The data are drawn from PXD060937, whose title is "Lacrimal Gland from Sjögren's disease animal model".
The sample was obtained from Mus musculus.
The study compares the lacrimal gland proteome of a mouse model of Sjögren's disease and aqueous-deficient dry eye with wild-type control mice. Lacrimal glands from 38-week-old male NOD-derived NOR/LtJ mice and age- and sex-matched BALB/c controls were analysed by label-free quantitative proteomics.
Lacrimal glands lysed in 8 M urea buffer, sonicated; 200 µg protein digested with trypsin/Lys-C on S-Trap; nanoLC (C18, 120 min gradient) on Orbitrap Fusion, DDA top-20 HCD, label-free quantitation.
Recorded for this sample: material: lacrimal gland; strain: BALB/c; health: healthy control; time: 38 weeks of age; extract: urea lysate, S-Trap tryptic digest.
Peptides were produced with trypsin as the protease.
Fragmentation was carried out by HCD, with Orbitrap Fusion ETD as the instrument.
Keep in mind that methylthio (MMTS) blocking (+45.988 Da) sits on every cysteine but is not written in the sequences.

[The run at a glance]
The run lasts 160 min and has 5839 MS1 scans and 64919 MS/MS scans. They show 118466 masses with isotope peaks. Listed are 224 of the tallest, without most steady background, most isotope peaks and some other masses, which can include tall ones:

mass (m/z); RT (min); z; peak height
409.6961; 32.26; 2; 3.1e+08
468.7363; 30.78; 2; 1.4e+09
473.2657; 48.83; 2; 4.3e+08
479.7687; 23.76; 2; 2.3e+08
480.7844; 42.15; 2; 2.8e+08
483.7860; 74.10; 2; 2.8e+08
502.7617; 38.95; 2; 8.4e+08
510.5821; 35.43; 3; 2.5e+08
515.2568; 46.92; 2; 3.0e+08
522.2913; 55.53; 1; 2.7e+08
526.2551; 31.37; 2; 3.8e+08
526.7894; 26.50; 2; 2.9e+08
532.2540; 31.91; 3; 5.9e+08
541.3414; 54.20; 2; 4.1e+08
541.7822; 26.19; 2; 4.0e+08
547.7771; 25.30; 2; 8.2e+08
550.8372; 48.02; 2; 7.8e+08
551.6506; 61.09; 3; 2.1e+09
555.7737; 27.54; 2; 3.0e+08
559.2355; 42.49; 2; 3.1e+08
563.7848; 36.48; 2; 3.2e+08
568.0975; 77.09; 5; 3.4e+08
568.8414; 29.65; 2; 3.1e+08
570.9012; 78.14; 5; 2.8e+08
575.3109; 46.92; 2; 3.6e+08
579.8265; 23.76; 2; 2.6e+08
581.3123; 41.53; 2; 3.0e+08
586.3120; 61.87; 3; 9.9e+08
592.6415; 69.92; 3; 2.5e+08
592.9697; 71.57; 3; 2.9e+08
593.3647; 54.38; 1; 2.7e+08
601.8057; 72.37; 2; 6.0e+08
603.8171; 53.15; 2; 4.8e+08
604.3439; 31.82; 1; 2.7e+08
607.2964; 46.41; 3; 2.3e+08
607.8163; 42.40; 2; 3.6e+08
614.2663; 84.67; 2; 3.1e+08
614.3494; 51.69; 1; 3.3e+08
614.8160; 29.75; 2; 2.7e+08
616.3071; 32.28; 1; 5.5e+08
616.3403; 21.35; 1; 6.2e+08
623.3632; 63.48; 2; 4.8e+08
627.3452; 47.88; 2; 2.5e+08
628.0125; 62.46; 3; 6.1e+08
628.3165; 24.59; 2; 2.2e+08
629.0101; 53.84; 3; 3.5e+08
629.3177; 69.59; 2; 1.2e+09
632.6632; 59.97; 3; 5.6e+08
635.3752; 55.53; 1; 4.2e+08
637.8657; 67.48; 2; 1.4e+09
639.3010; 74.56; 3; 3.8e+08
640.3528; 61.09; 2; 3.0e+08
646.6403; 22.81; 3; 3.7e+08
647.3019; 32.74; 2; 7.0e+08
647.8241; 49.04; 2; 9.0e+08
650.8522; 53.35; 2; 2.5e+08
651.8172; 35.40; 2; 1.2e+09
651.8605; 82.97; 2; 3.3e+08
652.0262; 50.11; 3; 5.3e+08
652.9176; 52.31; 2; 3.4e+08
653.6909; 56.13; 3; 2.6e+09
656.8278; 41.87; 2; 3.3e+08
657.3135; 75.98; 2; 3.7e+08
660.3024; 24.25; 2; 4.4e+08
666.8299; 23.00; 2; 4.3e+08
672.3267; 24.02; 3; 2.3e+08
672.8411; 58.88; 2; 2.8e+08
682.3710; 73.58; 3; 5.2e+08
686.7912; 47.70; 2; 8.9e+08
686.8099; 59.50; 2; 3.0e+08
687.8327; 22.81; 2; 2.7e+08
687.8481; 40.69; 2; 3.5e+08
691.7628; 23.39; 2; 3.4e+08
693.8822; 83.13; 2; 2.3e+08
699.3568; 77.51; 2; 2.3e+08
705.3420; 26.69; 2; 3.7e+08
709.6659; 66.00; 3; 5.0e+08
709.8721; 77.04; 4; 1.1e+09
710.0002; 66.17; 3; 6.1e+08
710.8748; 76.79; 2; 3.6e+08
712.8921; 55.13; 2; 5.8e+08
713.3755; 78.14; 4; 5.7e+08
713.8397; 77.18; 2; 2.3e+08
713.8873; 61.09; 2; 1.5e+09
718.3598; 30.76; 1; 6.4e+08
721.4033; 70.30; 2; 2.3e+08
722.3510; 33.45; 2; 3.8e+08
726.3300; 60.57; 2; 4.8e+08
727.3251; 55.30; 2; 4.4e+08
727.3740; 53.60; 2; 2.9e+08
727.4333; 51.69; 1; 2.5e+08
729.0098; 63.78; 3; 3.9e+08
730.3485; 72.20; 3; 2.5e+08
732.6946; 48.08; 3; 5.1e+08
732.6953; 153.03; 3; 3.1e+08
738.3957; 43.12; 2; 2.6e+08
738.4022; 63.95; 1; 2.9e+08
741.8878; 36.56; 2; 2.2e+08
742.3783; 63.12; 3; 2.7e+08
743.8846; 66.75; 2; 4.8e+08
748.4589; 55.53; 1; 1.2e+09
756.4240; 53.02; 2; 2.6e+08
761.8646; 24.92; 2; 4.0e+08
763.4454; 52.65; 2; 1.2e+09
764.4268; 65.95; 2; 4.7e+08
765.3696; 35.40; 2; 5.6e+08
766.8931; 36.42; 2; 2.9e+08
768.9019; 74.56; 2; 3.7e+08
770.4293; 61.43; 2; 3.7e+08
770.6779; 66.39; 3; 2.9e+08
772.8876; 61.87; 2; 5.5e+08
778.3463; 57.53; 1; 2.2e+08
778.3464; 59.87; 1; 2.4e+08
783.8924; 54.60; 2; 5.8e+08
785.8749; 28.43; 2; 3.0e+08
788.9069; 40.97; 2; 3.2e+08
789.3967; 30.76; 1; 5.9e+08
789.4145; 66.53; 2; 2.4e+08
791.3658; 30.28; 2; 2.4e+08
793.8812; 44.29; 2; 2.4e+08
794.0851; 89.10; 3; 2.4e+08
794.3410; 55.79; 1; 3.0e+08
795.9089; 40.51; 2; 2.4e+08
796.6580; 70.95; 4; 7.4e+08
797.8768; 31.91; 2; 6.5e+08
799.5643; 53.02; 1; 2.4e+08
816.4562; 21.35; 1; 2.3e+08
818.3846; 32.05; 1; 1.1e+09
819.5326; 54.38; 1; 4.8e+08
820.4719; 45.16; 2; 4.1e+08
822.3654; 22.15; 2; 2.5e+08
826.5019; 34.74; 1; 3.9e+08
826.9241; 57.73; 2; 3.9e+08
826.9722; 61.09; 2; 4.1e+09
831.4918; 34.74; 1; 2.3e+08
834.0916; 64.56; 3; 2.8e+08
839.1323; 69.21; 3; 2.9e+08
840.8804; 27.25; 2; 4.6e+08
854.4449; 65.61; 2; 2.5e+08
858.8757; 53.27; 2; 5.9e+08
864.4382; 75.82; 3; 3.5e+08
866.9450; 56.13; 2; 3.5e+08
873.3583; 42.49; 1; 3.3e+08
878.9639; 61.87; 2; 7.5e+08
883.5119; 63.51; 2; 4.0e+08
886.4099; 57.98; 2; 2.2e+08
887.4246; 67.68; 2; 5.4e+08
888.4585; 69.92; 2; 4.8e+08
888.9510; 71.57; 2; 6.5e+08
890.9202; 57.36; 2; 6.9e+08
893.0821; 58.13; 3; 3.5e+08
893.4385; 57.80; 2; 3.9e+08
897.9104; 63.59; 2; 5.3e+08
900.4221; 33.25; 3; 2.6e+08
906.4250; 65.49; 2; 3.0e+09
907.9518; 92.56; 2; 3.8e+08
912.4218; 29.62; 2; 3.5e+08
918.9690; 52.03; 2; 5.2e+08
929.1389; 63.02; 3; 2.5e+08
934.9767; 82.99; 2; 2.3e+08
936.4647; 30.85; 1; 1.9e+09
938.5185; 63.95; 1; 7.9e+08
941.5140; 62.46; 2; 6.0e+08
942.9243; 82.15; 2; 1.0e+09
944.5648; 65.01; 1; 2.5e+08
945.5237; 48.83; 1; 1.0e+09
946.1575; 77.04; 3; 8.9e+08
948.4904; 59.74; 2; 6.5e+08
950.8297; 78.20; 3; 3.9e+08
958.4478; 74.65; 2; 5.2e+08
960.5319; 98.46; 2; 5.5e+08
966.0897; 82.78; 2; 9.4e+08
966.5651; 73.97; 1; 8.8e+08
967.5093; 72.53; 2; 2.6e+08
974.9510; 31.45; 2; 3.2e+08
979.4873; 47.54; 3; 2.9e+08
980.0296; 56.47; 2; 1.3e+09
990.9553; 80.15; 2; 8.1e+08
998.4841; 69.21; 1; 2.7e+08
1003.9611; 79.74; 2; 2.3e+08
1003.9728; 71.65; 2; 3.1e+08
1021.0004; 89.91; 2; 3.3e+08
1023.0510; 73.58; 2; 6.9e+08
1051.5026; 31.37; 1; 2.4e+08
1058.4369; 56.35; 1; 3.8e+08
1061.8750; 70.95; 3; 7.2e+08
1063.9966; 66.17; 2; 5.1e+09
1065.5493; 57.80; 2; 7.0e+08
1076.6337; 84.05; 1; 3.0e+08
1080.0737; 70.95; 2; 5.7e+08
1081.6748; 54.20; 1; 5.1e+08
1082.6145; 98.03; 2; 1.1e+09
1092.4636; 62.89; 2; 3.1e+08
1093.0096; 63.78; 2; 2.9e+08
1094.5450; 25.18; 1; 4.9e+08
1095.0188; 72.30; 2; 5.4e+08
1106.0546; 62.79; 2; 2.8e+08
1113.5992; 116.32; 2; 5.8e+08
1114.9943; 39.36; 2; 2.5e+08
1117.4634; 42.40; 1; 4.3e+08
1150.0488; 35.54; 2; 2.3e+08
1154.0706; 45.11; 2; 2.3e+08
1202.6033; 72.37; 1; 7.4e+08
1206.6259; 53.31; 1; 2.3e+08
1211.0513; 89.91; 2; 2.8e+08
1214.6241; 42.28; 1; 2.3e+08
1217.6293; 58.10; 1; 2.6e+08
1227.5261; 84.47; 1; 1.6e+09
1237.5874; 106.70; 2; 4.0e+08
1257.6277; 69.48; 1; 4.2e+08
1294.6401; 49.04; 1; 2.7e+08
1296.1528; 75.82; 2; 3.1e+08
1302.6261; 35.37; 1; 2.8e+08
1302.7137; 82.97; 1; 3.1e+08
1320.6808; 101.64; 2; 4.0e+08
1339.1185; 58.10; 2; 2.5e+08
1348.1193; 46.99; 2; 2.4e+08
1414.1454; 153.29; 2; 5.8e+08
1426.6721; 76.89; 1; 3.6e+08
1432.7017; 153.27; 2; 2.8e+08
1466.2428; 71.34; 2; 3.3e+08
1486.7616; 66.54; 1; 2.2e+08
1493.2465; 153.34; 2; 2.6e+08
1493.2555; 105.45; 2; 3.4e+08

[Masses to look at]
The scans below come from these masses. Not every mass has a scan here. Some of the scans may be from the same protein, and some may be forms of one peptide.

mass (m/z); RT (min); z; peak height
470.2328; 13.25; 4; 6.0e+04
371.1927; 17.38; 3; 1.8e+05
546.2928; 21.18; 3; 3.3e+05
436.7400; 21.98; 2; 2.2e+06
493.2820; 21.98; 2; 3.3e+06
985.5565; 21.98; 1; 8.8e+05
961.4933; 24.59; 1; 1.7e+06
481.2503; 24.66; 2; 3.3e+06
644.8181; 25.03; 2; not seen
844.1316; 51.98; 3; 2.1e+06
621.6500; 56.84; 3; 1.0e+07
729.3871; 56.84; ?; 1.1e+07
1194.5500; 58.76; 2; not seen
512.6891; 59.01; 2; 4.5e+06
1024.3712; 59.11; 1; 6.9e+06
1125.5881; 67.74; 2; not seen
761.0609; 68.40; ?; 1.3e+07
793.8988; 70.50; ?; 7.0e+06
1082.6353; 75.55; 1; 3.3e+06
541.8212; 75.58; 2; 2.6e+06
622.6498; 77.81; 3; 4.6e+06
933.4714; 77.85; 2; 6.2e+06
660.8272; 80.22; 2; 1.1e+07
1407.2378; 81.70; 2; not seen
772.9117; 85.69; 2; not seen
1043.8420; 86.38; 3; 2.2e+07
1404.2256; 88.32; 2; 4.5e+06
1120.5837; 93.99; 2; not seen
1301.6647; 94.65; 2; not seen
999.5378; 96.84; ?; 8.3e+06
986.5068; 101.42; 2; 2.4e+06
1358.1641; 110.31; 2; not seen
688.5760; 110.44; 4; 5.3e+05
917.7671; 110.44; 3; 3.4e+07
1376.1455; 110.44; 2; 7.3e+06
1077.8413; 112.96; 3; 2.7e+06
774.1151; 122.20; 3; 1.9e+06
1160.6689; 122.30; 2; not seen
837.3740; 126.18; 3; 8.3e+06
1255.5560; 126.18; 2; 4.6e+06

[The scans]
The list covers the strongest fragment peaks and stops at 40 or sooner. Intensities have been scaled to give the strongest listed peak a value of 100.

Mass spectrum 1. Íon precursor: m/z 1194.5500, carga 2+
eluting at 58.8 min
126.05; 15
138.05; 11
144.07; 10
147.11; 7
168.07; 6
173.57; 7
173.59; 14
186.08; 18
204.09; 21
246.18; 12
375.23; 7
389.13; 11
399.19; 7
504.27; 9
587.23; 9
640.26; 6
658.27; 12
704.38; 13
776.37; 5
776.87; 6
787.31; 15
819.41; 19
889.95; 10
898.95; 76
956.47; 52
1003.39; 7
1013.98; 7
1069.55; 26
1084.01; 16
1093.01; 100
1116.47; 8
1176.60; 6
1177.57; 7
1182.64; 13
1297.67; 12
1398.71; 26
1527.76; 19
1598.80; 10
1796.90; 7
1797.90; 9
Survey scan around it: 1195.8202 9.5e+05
Peptide candidates: unidentified

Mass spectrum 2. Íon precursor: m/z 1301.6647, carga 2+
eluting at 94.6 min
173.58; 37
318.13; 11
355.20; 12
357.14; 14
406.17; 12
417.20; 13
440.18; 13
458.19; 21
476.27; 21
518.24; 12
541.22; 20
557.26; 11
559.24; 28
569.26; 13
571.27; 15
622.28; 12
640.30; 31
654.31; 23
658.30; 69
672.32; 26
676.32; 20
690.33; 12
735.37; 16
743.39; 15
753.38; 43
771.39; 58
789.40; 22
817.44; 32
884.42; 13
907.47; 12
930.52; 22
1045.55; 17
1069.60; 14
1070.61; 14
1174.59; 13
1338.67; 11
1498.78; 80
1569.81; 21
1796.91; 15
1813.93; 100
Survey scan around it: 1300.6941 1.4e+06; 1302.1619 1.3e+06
Peptide candidates:
* VTTDTGTIPFAPNLEDINNILESK [very likely]
Annotated peaks: y16 1813.93, y13 1498.78, b7-H2O 658.30, b8-H2O 771.39, y7 817.44, b8 789.40, y8 930.52, y4 476.27, y14 1569.81, b7 676.32, y9 1045.55, y16-NH3 1796.91, y10 1174.59, b4 417.20, y16²⁺ 907.47, b5 518.24, int. TTD 318.13, b6-H2O 557.26

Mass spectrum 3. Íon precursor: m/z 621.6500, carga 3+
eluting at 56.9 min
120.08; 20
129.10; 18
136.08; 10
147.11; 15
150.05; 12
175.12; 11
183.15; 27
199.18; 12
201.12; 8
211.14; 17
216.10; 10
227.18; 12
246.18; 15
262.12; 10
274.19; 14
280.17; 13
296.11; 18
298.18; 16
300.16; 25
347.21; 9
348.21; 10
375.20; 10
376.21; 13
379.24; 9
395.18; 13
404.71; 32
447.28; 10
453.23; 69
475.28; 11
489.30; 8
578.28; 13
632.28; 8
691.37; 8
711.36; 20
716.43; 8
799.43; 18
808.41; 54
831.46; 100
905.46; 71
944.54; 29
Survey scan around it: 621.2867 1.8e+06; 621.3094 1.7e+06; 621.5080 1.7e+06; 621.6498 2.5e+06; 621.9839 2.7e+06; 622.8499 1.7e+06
Peptide candidates:
* PLSVFGLEDPPGGHGEVR [very likely]
Annotated peaks: y9 905.46, y9²⁺ 453.23, y8 808.41, y8²⁺ 404.71, a2 183.15, int. GLE 300.16, imm F 120.08, y7 711.36, b2 211.14, b3 298.18, y2 274.19, b3-H2O 280.17, y1 175.12, b4-H2O 379.24, int. LS 201.12

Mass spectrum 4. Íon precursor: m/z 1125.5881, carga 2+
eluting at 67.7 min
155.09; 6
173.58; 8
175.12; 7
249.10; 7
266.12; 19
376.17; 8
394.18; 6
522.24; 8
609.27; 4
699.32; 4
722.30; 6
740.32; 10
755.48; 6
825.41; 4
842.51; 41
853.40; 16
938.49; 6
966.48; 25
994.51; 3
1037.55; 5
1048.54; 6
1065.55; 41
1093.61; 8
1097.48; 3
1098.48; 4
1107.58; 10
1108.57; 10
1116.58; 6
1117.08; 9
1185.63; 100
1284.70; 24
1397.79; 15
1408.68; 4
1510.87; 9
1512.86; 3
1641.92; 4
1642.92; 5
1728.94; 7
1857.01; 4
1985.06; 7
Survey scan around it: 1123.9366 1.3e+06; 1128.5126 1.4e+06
Peptide candidates:
* HQQQSMLLVPMDSPGITVIR [near certain]
Annotated peaks: y11 1185.63, b9 1065.55, y8 842.51, b8 966.48, y12 1284.70, b2 266.12, b7 853.40, y13 1397.79, b6 740.32, y14 1510.87, parent-NH3²⁺ 1117.08, b4 522.24, b3-H2O 376.17, y16 1728.94, y1 175.12, b2-NH3 249.10, y18 1985.06, a8 938.49, y7 755.48, b9-NH3 1048.54, parent-H2O²⁺ 1116.58, b3 394.18, b6-H2O 722.30, y15+i 1642.92, a7 825.41, y17 1857.01, y15 1641.92, b5 609.27, b12 1408.68

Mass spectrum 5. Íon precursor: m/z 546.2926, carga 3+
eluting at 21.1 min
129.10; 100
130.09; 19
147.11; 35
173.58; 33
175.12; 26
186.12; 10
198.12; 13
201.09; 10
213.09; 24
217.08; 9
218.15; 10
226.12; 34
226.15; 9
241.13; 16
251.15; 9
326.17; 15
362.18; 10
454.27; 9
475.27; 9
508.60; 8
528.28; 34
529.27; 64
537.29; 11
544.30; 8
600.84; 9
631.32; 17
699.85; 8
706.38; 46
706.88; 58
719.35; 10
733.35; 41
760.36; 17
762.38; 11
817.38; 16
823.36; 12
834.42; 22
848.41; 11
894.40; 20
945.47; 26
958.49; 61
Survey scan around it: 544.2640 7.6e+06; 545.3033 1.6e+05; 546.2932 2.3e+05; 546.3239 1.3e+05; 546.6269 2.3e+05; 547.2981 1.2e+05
Peptide candidates:
* PQPDLKPKPSSGTER [very likely]
Annotated peaks: y9 958.49, y13²⁺+i 706.88, y13²⁺ 706.38, y7 733.35, b2 226.12, y1 175.12, int. PDL 326.17, a2 198.12, int. PDLK 454.27

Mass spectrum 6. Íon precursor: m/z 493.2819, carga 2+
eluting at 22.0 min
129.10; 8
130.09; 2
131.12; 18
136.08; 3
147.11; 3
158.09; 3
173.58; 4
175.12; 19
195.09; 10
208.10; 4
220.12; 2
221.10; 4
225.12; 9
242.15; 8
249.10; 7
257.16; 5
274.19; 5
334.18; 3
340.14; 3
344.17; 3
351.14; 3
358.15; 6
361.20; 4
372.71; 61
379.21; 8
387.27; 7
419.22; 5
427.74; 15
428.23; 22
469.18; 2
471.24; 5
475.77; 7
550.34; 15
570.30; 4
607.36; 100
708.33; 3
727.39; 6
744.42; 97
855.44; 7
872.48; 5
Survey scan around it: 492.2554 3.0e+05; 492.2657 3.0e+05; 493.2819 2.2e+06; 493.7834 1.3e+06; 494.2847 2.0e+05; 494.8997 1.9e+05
Peptide candidates:
* LQHGYIVR [near certain]
Annotated peaks: y5 607.36, y6 744.42, y6²⁺ 372.71, y7-NH3²⁺ 428.23, y1 175.12, y4 550.34, int. HG 195.09, b2-NH3 225.12, b3 379.21, b2 242.15, y7-NH3 855.44, y3 387.27, y6-NH3 727.39, int. HGY 358.15, y7 872.48, int. HGYI 471.24, y2-NH3 257.16, y2 274.19, b3-H2O 361.20, int. GYI 334.18, y1-NH3 158.09, imm Y 136.08

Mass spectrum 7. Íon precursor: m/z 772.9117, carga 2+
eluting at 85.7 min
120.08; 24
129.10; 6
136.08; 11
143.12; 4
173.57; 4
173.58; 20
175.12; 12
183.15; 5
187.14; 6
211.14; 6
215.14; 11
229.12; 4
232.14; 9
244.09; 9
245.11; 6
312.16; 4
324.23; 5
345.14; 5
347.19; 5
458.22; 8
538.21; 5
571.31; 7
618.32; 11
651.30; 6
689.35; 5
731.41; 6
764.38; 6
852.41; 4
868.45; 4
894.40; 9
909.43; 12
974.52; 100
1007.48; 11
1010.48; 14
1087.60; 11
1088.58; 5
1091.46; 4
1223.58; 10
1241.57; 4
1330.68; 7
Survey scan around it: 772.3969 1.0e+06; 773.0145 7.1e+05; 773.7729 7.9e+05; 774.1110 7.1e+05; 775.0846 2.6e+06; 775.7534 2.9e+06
Peptide candidates:
* LTDQLPLIIVCDR [near certain]
Annotated peaks: y8 974.52, y1 175.12, b2 215.14, y9 1087.60, int. DQ 244.09, b4 458.22, y11 1330.68, b5 571.31, a2 187.14, y5 651.30, int. LP 211.14, y6 764.38, int. TDQ 345.14, int. LPL 324.23, int. LP-CO 183.15, y4 538.21, b3-H2O 312.16

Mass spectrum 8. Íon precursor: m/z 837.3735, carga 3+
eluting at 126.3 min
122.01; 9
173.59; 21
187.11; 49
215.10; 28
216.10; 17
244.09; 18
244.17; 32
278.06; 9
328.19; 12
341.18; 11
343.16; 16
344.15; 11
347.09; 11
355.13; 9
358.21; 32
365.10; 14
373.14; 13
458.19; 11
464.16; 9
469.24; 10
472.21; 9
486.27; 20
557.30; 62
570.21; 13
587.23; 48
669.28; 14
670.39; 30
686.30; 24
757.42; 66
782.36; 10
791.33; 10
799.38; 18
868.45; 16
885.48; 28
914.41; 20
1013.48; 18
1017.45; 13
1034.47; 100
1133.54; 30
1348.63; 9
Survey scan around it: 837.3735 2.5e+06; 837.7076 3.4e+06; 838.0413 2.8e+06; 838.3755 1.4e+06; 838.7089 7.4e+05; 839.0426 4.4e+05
Peptide candidates:
* DVENEVLDVCSQVCQSLAQNPK [near certain]
Annotated peaks: y9 1034.47, y7 757.42, y5 557.30, a2 187.11, b5 587.23, y2 244.17, y3 358.21, y10 1133.54, y6 670.39, y8 885.48, b2 215.10, b6 686.30, b8 914.41, y4 486.27, int. EN 244.09, b9 1013.48, b7 799.38, int. SQ 216.10, y8-NH3 868.45, int. VEN 343.16, int. CSQ 365.10, b6-NH3 669.28, b5-NH3 570.21, int. ENE 373.14, y9-NH3 1017.45, int. VLD 328.19, int. CSQ-H2O 347.09, y3-NH3 341.18, b3 344.15, b4 458.19, y4-NH3 469.24, b7-NH3 782.36, int. VENE 472.21, int. VCSQ 464.16, int. CQ 278.06, y12 1348.63, int. ENE-H2O 355.13

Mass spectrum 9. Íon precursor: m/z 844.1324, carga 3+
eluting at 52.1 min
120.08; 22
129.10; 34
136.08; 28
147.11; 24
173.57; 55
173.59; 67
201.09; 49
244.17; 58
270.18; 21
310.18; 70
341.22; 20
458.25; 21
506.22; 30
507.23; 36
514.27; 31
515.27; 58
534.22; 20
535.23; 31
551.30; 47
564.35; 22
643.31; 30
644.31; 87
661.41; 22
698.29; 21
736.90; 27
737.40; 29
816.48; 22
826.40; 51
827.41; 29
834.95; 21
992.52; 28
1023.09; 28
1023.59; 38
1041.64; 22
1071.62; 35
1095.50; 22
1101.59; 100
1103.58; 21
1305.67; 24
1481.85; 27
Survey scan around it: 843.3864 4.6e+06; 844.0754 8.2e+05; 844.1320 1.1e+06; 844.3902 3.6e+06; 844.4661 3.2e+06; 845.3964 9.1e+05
Peptide candidates:
* AETSPPPVAAKPVALPGSQGTSLNLK [very likely]
Annotated peaks: y11 1101.59, y4²⁺ 244.17, b2 201.09, y11²⁺ 551.30, y21²⁺+i 1023.59, y22²⁺ 1071.62, y1-H2O 129.10, y21²⁺ 1023.09, y15 1481.85, y1 147.11, int. PPVAAK 564.35, int. LNL 341.22

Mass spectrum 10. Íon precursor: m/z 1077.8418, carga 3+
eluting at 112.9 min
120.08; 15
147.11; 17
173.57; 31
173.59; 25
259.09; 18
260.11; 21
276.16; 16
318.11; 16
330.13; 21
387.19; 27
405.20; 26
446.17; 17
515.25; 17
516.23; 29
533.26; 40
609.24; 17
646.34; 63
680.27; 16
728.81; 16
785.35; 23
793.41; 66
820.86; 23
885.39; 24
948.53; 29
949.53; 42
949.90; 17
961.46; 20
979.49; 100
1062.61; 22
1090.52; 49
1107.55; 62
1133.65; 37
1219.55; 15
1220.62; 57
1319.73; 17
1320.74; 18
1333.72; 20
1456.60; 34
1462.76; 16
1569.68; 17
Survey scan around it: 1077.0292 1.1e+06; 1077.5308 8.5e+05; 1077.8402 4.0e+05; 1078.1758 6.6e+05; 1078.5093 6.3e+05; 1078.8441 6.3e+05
Peptide candidates:
* DAMQYASESKDTELAEELLQWFLQEEK [near certain]
Annotated peaks: y7 979.49, y6 793.41, y5 646.34, y8 1107.55, y9 1220.62, y8-NH3 1090.52, y4 533.26, b13 1456.60, y4-NH3 516.23, y3-H2O 387.19, y3 405.20, b16²⁺ 885.39, b14²⁺ 785.35, b15²⁺ 820.86, int. MQ 260.11, int. AEE 330.13, y10 1333.72, int. EE 259.09, y1 147.11, b5 609.24, y4-H2O 515.25, b4 446.17, b14 1569.68, b17²⁺ 949.90, b6 680.27, b13²⁺ 728.81, b3 318.11, y2 276.16, y11 1462.76, imm F 120.08

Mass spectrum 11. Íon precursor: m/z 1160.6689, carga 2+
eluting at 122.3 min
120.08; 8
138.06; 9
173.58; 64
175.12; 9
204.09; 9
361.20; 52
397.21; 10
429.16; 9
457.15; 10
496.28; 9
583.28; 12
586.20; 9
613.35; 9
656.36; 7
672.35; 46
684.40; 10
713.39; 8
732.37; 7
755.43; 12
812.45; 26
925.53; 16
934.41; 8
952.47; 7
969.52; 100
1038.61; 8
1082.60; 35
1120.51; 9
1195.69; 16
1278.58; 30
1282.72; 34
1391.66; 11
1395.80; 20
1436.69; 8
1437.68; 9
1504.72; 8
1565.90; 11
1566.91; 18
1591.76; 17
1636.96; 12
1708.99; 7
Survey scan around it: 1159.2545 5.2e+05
Peptide candidates:
* ALVTEVAAGLLSLLPTVPVDWR [near certain]
Annotated peaks: y8 969.52, y2 361.20, y5 672.35, y9 1082.60, y11 1282.72, b9 812.45, y12 1395.80, y14+i 1566.91, b10 925.53, y10 1195.69, b8 755.43, y15 1636.96, y14 1565.90, b7 684.40, b6 613.35, y1 175.12, b5-H2O 496.28, b11 1038.61
Likely co-fragmented peptide: FSGNLLVSLLGTWSDTSSGGPAR/2 at m/z 1161.59, with y8 732.37, y13 1278.58, y14 1391.66, y16 1591.76

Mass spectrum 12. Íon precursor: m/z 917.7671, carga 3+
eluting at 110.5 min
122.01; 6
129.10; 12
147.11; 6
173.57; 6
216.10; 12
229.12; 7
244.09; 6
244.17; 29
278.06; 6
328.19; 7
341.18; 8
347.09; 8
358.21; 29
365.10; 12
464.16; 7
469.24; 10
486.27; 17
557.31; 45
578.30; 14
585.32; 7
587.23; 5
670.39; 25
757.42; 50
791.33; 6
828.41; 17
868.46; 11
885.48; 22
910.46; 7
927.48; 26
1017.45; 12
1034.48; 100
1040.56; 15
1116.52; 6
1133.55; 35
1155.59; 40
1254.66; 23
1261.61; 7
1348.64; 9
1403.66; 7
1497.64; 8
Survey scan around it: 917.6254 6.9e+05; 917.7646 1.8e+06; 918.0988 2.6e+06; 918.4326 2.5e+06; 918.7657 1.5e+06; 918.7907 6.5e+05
Compared with scan 8, this peptide measures about 241.18 Da heavier. Recurring here: scan 8's y4, y5, y6, y7, y8, y9, y10 and y12. Shifted by that mass: that scan's b3 to 585.32 (b5 here), b5 to 828.41 (b7 here), b6 to 927.48 (b8 here), b7 to 1040.56 (b9 here), b8 to 1155.59 (b10 here).
Peptide candidates:
* IKDVENEVLDVCSQVCQSLAQNPK [near certain]
Annotated peaks: y9 1034.48, y7 757.42, y5 557.31, b10 1155.59, y10 1133.55, y3 358.21, y2 244.17, b8 927.48, y6 670.39, b11 1254.66, y8 885.48, b7 828.41, y4 486.27, b9 1040.56, b10²⁺ 578.30, y9-NH3 1017.45, int. SQ 216.10, int. CSQ 365.10, y1-H2O 129.10, y8-NH3 868.46, y4-NH3 469.24, y12 1348.64, y3-NH3 341.18, int. CSQ-H2O 347.09, y13 1497.64, int. VLD 328.19, int. VE 229.12, int. VCSQ 464.16, y11 1261.61, b8-NH3 910.46, b12 1403.66, b5 585.32, int. EN 244.09, int. CQ 278.06, y1 147.11, y10-NH3 1116.52

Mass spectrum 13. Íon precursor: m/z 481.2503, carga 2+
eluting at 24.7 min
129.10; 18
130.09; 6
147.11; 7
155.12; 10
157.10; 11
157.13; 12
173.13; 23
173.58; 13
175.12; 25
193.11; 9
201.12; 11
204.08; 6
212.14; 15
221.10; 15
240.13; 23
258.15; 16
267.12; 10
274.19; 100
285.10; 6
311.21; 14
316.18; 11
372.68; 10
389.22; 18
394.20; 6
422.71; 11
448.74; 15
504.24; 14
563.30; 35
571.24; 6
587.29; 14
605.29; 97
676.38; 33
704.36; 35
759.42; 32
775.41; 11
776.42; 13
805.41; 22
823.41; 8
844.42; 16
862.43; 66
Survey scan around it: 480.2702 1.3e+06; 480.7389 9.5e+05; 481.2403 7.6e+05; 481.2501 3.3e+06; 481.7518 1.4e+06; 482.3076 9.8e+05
Peptide candidates:
* VGTVTDDVR [near certain]
Annotated peaks: y2 274.19, y5 605.29, y8 862.43, y6 704.36, y1 175.12, b3-H2O 240.13, int. TV-CO 173.13, y7 805.41, a2 129.10, y3 389.22, b3 258.15, y8-H2O 844.42, y4 504.24, b2 157.10, int. TV 201.12, y8-H2O²⁺ 422.71, y7-H2O²⁺ 394.20

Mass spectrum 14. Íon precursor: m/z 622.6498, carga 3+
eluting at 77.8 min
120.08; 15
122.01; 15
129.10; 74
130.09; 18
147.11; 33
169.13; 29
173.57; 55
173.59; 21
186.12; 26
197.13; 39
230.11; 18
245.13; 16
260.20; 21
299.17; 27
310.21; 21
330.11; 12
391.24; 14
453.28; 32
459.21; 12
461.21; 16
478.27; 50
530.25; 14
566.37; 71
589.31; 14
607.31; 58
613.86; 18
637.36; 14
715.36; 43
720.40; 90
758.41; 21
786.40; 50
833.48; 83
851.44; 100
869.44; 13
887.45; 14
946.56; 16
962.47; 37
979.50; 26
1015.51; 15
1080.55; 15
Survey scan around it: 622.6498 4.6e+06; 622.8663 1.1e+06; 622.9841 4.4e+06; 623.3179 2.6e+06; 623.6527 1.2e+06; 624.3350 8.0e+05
Peptide candidates:
* AGKPVICATQMLESMIK [near certain]
Annotated peaks: y7 851.44, y6 720.40, y1-H2O 129.10, b6 566.37, y5 607.31, b8 786.40, y4 478.27, b7 715.36, int. PV 197.13, y8-NH3 962.47, y1 147.11, b5 453.28, int. PV-CO 169.13, int. GK 186.12, y8 979.50, int. PVI 310.21, a8 758.41, y2 260.20, int. TQ 230.11, y1-NH3 130.09, int. ML 245.13, int. MLES 461.21, b3-H2O²⁺ 120.08, b10 1015.51, y9 1080.55, y5-H2O 589.31, b9 887.45, y3 391.24, int. PVICA 530.25, y15²⁺ 869.44, int. PVIC 459.21

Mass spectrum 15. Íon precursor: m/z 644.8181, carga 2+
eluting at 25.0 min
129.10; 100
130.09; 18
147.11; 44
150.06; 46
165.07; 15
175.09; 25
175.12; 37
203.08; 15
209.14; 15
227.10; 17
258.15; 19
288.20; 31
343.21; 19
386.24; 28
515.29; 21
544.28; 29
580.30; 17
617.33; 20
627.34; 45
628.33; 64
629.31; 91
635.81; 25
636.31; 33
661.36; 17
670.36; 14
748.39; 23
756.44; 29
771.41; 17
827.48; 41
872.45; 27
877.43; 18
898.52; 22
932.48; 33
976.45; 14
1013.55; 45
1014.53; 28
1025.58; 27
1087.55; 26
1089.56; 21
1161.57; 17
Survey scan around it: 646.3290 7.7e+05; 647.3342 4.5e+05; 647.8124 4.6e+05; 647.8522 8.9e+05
Peptide candidates:
* M(+15.99)QDAAIQATPAR [near certain]
Annotated peaks: y10 1013.55, y8 827.48, y1 175.12, parent-NH3²⁺ 636.31, y7 756.44, y9 898.52, y5 515.29, y3 343.21

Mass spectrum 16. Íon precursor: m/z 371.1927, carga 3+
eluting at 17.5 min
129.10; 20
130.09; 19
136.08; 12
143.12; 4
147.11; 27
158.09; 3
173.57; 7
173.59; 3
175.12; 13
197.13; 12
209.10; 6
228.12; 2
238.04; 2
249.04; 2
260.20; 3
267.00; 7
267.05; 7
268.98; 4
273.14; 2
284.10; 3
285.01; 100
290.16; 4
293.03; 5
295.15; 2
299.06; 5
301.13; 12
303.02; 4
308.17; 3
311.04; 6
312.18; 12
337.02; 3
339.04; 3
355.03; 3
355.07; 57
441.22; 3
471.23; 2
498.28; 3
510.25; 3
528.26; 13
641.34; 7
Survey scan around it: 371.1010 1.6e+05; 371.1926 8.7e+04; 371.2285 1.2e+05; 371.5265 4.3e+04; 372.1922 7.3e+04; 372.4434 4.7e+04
Peptide candidates:
* YHAVISEHR [near certain]
Annotated peaks: y1 175.12, y4 528.26, y2 312.18, imm Y 136.08, b2 301.13, y5 641.34, int. HAV 308.17, y3 441.22, y1-NH3 158.09, y4-H2O 510.25, a2 273.14, b4 471.23, y2-NH3 295.15

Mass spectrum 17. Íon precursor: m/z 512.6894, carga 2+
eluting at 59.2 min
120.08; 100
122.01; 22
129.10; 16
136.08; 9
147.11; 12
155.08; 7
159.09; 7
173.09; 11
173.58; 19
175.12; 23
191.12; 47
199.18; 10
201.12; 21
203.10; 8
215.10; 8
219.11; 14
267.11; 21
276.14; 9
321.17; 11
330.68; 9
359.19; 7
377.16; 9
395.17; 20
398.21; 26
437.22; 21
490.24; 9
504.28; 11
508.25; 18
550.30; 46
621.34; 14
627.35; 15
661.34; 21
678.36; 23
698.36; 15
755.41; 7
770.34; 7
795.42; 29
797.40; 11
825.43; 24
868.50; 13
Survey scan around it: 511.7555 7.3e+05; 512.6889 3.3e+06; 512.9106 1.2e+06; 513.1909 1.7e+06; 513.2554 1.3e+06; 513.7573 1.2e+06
Peptide candidates:
* EHQLLCCS [very likely]
Annotated peaks: b2 267.11, b3 395.17, b4 508.25, b5 621.34, b4-H2O 490.24, b3-H2O 377.16, b6 770.34

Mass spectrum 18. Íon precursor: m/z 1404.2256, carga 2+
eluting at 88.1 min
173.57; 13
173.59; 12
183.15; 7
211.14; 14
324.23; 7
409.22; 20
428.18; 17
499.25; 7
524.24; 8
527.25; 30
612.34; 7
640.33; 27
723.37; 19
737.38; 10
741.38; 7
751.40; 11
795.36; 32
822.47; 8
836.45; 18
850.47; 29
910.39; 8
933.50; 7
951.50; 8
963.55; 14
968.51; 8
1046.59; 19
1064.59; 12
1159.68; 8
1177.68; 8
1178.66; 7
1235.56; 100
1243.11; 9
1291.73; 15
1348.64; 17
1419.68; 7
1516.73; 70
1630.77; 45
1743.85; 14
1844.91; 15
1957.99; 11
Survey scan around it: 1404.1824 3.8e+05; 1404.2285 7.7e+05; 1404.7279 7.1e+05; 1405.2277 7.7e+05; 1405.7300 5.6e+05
Peptide candidates:
* LPIPDSQVLTINPALPVEDAAEDYAR [near certain]
Annotated peaks: y11 1235.56, y14 1516.73, y15 1630.77, y7 795.36, int. PDSQV 527.25, b8 850.47, int. PDSQVL 640.33, y3 409.22, b10-H2O 1046.59, y12 1348.64, int. PDSQ 428.18, b12 1291.73, y17 1844.91, y16 1743.85, b2 211.14, b9 963.55, b10 1064.59, b7 751.40, y18 1957.99, b11 1177.68, y8 910.39, y4 524.24, a8 822.47, b11-H2O 1159.68, y13 1419.68, a2 183.15, b3 324.23

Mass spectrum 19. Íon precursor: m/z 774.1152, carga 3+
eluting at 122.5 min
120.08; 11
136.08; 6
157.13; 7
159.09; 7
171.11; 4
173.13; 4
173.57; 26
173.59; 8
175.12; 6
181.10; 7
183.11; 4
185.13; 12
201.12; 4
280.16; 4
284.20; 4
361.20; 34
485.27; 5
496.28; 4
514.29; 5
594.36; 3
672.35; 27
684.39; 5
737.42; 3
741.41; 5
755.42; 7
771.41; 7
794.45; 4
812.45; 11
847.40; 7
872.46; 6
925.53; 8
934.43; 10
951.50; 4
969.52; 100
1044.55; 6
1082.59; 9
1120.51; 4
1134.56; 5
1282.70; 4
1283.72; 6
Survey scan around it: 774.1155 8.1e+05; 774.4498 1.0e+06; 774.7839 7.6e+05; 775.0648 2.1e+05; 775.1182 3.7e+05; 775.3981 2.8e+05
The same neutral mass as scan 11, in a different charge state and at about the same time. Shared peaks include scan 11's b9, b10, y1, y2, y5, y8, y9 and y11.
Peptide candidates:
* ALVTEVAAGLLSLLPTVPVDWR [near certain]
Annotated peaks: y8 969.52, y2 361.20, y5 672.35, b2 185.13, b9 812.45, y9 1082.59, b10 925.53, a2 157.13, b8 755.42, imm W 159.09, y6 771.41, y7 872.46, y1 175.12, b5 514.29, b7 684.39, y8²⁺ 485.27, y11 1282.70, y8-H2O 951.50, int. VA 171.11, b9-H2O 794.45, b3 284.20, int. VT-CO 173.13, int. VT 201.12, int. VT-H2O 183.11, b5-H2O 496.28, b8-H2O 737.42

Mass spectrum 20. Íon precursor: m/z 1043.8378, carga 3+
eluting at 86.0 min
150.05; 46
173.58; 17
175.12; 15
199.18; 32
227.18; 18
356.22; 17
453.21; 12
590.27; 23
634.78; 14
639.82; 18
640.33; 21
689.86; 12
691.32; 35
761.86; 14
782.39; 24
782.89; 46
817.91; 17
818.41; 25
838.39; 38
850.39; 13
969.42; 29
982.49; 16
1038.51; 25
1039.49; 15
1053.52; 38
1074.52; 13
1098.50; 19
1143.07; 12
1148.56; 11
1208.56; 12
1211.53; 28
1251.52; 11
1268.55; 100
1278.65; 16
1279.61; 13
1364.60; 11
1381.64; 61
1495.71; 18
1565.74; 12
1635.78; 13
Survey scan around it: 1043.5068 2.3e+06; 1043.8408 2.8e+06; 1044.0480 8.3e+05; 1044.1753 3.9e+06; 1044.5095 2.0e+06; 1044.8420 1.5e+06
Peptide candidates:
* LLEMNLMHAPQVADAILGNQMFTHYDR picked at isotope +1 [likely]
* LLEMNLMHAPQ(+0.98)VADAILGNQMFTHYDR [long shot]
Annotated peaks (best match): y10 1268.55, y11 1381.64, b14²⁺+i 782.89, y6 838.39, b9 1053.52, y5 691.32, a2 199.18, y7 969.42, y9 1211.53, b15²⁺+i 818.41, y18²⁺ 1038.51, b14²⁺ 782.39, y4 590.27, b11²⁺+i 640.33, b11²⁺ 639.82, b2 227.18, b15²⁺ 817.91, b3 356.22, b8 982.49, b11 1278.65, y1 175.12, y10²⁺ 634.78, y3 453.21, y13 1565.74, y10-NH3 1251.52, y11-NH3 1364.60

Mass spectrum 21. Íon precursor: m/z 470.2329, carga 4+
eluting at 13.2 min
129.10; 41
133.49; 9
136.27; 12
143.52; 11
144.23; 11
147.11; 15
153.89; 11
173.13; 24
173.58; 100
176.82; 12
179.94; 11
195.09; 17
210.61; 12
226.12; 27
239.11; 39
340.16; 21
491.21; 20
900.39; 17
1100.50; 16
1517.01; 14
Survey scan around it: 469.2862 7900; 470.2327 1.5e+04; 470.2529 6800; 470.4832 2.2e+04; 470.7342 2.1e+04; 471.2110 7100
Peptide candidates:
* THTVNKPTVGSQHGDGDK [very likely]
Annotated peaks: y1-H2O 129.10, b2 239.11, b3 340.16, y5 491.21, y9 900.39, y11 1100.50, y1 147.11

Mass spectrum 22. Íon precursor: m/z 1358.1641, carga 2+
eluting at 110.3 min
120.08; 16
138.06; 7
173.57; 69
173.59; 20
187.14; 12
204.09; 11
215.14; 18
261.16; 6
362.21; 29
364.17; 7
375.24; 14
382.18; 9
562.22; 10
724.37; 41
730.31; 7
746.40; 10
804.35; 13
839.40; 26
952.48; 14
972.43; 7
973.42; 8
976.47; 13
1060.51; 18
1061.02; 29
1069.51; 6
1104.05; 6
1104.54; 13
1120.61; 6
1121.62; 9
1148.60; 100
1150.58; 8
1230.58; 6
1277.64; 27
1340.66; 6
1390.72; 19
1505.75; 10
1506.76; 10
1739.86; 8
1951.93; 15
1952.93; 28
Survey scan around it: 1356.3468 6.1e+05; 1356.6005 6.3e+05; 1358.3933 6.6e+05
Peptide candidates:
* TLFFSPAPDSFDLEPVLDSFDLSR [near certain]
Annotated peaks: y10 1148.60, y6 724.37, b3 362.21, y19²⁺+i 1061.02, y17+i 1952.93, y11 1277.64, y7 839.40, y12 1390.72, y19²⁺ 1060.51, b2 215.14, imm F 120.08, y17 1951.93, y8 952.48, y3 375.24, b9 976.47, y20²⁺+i 1104.54, a2 187.14, y13+i 1506.76, b7-H2O 746.40, y13 1505.75, int. PDSFD 562.22, int. FFS 382.18, y15 1739.86, int. FFS-H2O 364.17, y20²⁺ 1104.05, int. LF 261.16

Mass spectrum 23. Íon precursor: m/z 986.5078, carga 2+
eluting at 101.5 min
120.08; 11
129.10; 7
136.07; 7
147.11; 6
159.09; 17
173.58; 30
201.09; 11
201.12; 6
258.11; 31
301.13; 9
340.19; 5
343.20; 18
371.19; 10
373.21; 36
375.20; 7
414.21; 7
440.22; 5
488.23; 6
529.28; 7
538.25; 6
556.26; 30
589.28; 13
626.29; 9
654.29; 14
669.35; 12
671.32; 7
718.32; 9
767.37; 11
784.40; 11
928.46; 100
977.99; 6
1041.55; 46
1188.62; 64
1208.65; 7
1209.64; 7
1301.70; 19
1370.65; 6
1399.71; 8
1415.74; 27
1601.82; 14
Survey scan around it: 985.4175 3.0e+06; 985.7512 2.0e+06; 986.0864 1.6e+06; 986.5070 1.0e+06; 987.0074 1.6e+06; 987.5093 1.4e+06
Peptide candidates:
* AEGLWNLFLPLETDPEK [near certain]
Annotated peaks: y8 928.46, y10 1188.62, y9 1041.55, y3 373.21, b3 258.11, int. PLETD 556.26, y12 1415.74, y11 1301.70, a4 343.20, imm W 159.09, y13 1601.82, b6-NH3 654.29, y5 589.28, imm F 120.08, b2 201.09, b7 784.40, b7-NH3 767.37, b4 371.19, int. WN 301.13, y6 718.32, b6 671.32, int. LWN 414.21, y1-H2O 129.10, int. NLF 375.20, parent-NH3²⁺ 977.99, y4 488.23, y1 147.11, int. PLE 340.19

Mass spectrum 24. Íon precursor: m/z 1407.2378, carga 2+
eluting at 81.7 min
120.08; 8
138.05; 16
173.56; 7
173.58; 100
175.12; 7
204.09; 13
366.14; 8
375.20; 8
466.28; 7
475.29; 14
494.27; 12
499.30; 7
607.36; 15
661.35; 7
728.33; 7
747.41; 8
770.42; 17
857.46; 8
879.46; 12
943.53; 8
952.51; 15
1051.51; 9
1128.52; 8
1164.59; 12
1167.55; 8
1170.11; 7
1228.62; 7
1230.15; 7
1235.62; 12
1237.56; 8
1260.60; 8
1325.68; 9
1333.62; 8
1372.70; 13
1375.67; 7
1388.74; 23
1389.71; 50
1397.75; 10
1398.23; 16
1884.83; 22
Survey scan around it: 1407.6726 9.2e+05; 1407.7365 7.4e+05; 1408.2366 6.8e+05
Peptide candidates:
* ALTAHLYSLLQTQHALGDAFADLSQK picked at isotope +1 [very likely]
Annotated peaks: b7 770.42, parent-NH3²⁺ 1398.23, b9-H2O 952.51, b6 607.36, y4 475.29, y13 1372.70, y11 1164.59, y12 1235.62, b5 494.27, y8 879.46, parent-H2O²⁺ 1397.75, y10 1051.51, b8 857.46, imm F 120.08, y22²⁺ 1228.62, y6 661.35, a5 466.28

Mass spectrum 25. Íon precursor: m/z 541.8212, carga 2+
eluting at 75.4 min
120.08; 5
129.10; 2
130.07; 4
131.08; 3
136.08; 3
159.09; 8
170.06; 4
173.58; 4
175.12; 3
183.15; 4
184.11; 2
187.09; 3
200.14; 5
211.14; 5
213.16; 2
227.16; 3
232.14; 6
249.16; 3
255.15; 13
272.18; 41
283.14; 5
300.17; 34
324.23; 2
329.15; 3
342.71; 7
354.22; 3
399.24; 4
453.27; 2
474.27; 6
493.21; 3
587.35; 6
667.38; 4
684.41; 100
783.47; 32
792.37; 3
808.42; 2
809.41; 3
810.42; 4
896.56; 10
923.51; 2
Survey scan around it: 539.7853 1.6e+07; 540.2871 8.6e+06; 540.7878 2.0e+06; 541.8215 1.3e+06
Peptide candidates:
* WLVPLLEGR [near certain]
Annotated peaks: y6 684.41, a2 272.18, b2 300.17, y7 783.47, y8 896.56, imm W 159.09, y6²⁺ 342.71, y4 474.27, y5 587.35, y2 232.14, int. PL 211.14, int. PL-CO 183.15, y6-NH3 667.38, b3 399.24, y1 175.12, int. PLLE 453.27, int. PLL 324.23, int. LV 213.16

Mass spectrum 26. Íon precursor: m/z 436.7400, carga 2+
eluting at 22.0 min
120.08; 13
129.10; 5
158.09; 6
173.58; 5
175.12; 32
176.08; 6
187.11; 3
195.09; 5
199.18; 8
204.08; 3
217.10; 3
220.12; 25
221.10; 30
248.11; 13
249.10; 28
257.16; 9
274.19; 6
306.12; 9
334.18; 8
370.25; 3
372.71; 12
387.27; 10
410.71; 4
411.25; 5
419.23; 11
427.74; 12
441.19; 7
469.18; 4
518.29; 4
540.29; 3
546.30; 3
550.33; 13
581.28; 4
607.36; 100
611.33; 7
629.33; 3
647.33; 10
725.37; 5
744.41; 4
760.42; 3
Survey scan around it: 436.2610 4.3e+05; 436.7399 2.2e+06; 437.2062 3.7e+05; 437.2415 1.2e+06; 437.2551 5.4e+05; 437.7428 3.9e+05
Relative to scan 6, the neutral mass is about 113.08 Da lighter. The two peak together, so the shorter may have broken off the longer in the ion source. Recurring here: scan 6's y1, y2, y3, y4, y5, y6 and y6²⁺.
Peptide candidates:
* QHGYIVR [near certain]
Annotated peaks: y5 607.36, y1 175.12, b2-NH3 249.10, y4 550.33, b2-H2O 248.11, parent-H2O²⁺ 427.74, y6²⁺ 372.71, y3 387.27, b3-NH3 306.12, y2-NH3 257.16, int. GYI 334.18, y2 274.19, y1-NH3 158.09, int. HG 195.09, b4-NH3 469.18, y6 744.41, b5-H2O 581.28, y3-NH3 370.25

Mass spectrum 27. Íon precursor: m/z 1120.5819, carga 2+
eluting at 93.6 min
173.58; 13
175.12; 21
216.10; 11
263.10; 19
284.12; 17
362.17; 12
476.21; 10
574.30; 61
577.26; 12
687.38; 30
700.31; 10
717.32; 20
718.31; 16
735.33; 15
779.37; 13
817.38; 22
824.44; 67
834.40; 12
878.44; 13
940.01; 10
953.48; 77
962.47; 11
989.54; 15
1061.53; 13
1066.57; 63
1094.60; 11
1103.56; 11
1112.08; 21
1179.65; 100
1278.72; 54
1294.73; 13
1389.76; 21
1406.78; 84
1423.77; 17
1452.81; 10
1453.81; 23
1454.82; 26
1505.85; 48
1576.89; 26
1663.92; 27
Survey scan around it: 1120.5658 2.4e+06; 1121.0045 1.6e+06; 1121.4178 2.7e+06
Peptide candidates:
* FDVNTSAVQVLIEHIGNLDR [near certain]
Annotated peaks: y10 1179.65, y12 1406.78, y8 953.48, y7 824.44, y9 1066.57, y5 574.30, y11 1278.72, y13 1505.85, y6 687.38, y15 1663.92, y14 1576.89, b8-NH3 817.38, y1 175.12, parent-NH3²⁺ 1112.08, y12-NH3 1389.76, b7-H2O 717.32, b2 263.10, b7 735.33, y18²⁺ 989.54, b10 1061.53, b3 362.17, b8 834.40, b5 577.26, b9 962.47, int. NT 216.10, y17²⁺ 940.01, b4 476.21

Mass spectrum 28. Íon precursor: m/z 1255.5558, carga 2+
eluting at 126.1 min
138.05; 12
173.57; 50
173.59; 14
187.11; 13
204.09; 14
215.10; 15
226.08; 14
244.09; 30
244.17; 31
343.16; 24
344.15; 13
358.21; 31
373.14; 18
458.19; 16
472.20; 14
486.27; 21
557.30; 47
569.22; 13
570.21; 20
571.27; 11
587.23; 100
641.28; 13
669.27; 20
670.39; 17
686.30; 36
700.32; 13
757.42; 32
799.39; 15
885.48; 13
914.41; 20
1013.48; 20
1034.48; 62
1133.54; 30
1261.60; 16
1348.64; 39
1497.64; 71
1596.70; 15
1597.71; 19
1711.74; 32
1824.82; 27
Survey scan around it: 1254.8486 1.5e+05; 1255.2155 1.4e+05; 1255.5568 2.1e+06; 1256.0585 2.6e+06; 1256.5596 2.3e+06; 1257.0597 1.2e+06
The same neutral mass as scan 8, at another charge and at about the same time. The peaks in common include that scan's y4, y5, y6, y7, y8, y9, y10 and y12.
Peptide candidates:
* DVENEVLDVCSQVCQSLAQNPK [near certain]
Annotated peaks: b5 587.23, y13 1497.64, y9 1034.48, y5 557.30, y12 1348.64, b6 686.30, y15 1711.74, y7 757.42, y3 358.21, y2 244.17, int. EN 244.09, y10 1133.54, y16 1824.82, int. VEN 343.16, y4 486.27, b6-NH3 669.27, b9 1013.48, b5-NH3 570.21, b8 914.41, y14+i 1597.71, int. ENE 373.14, y6 670.39, y11 1261.60, b4 458.19, b2 215.10, y14 1596.70, b7 799.39, int. EN-H2O 226.08, int. VENE 472.20, a2 187.11, y8 885.48, b3 344.15, b5-H2O 569.22

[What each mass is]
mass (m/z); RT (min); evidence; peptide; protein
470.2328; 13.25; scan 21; THTVNKPTVGSQHGDGDK; Cobll1
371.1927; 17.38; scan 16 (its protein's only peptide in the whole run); YHAVISEHR; Ccdc127 (rests on one peptide)
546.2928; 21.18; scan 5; PQPDLKPKPSSGTER; Cobll1
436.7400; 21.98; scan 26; QHGYIVR; Predicted gene 12888 (Q3UW77)
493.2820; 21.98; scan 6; LQHGYIVR; Predicted gene 12888 (Q3UW77)
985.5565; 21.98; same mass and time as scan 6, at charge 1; LQHGYIVR; Predicted gene 12888 (Q3UW77)
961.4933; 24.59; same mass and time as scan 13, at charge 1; VGTVTDDVR; Rpl18
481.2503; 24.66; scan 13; VGTVTDDVR; Rpl18
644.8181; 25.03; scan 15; M(+15.99)QDAAIQATPAR; Cobll1
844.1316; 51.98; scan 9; AETSPPPVAAKPVALPGSQGTSLNLK; Cobll1
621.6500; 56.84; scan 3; PLSVFGLEDPPGGHGEVR; Acad10
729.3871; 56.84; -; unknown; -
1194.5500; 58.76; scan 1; unknown; -
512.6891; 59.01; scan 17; EHQLLCCS; Predicted gene 12888 (Q3UW77)
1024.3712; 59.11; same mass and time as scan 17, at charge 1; EHQLLCCS; Predicted gene 12888 (Q3UW77)
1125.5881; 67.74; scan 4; HQQQSMLLVPMDSPGITVIR; Acad10
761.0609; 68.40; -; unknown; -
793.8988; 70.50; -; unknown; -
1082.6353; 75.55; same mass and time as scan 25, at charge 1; WLVPLLEGR; Acad10
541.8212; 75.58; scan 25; WLVPLLEGR; Acad10
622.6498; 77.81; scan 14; AGKPVICATQMLESMIK; Pkm
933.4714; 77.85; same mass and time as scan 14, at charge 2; AGKPVICATQMLESMIK; Pkm
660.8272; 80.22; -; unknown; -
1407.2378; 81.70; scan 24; ALTAHLYSLLQTQHALGDAFADLSQK picked at isotope +1; Arfip2
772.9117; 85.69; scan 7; LTDQLPLIIVCDR; Cltc
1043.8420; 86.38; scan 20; LLEMNLMHAPQVADAILGNQMFTHYDR picked at isotope +1 (uncertain); Cltc
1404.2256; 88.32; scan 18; LPIPDSQVLTINPALPVEDAAEDYAR; Pgls
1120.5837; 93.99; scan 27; FDVNTSAVQVLIEHIGNLDR; Cltc
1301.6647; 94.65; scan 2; VTTDTGTIPFAPNLEDINNILESK; Cobll1
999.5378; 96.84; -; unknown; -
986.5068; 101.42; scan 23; AEGLWNLFLPLETDPEK; Acad10
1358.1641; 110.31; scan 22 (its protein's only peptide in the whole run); TLFFSPAPDSFDLEPVLDSFDLSR; Eefsec (rests on one peptide)
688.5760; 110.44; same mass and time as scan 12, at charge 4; IKDVENEVLDVCSQVCQSLAQNPK; Predicted gene 12888 (Q3UW77)
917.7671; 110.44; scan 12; IKDVENEVLDVCSQVCQSLAQNPK; Predicted gene 12888 (Q3UW77)
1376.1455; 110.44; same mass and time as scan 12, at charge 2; IKDVENEVLDVCSQVCQSLAQNPK; Predicted gene 12888 (Q3UW77)
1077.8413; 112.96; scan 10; DAMQYASESKDTELAEELLQWFLQEEK; Cltc
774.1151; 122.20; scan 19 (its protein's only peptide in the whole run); ALVTEVAAGLLSLLPTVPVDWR; Wfs1 (rests on one peptide)
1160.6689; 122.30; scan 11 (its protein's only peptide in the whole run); ALVTEVAAGLLSLLPTVPVDWR; Wfs1 (rests on one peptide)
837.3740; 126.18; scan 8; DVENEVLDVCSQVCQSLAQNPK; Predicted gene 12888 (Q3UW77)
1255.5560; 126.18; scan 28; DVENEVLDVCSQVCQSLAQNPK; Predicted gene 12888 (Q3UW77)

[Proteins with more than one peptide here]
- Scans 2, 5, 9, 15 and 21: 5 peptides of Cordon-bleu protein-like 1 (Cobll1, Q3UMF0). These scans cover residues 683-694, 875-889, 911-934, 1089-1114 and 1169-1186 of its 1273 residues.
- Scans 3, 4, 23 and 25: 4 peptides of Acyl-CoA dehydrogenase family member 10 (Acad10, Q8K370). These scans cover residues 710-726, 779-787 and 851-888 of its 1069 residues.
- Scans 6, 8, 12, 17, 26 and 28: 5 peptides of Predicted gene 12888 (Gm12888, Q3UW77). These scans cover residues 76-107 and 112-119 of its 119 residues.
- Scans 7, 10, 20 and 27: 4 peptides of Clathrin heavy chain 1 (Cltc, Q68FD5). These scans cover residues 584-610, 768-780, 1075-1094 and 1536-1562 of its 1675 residues.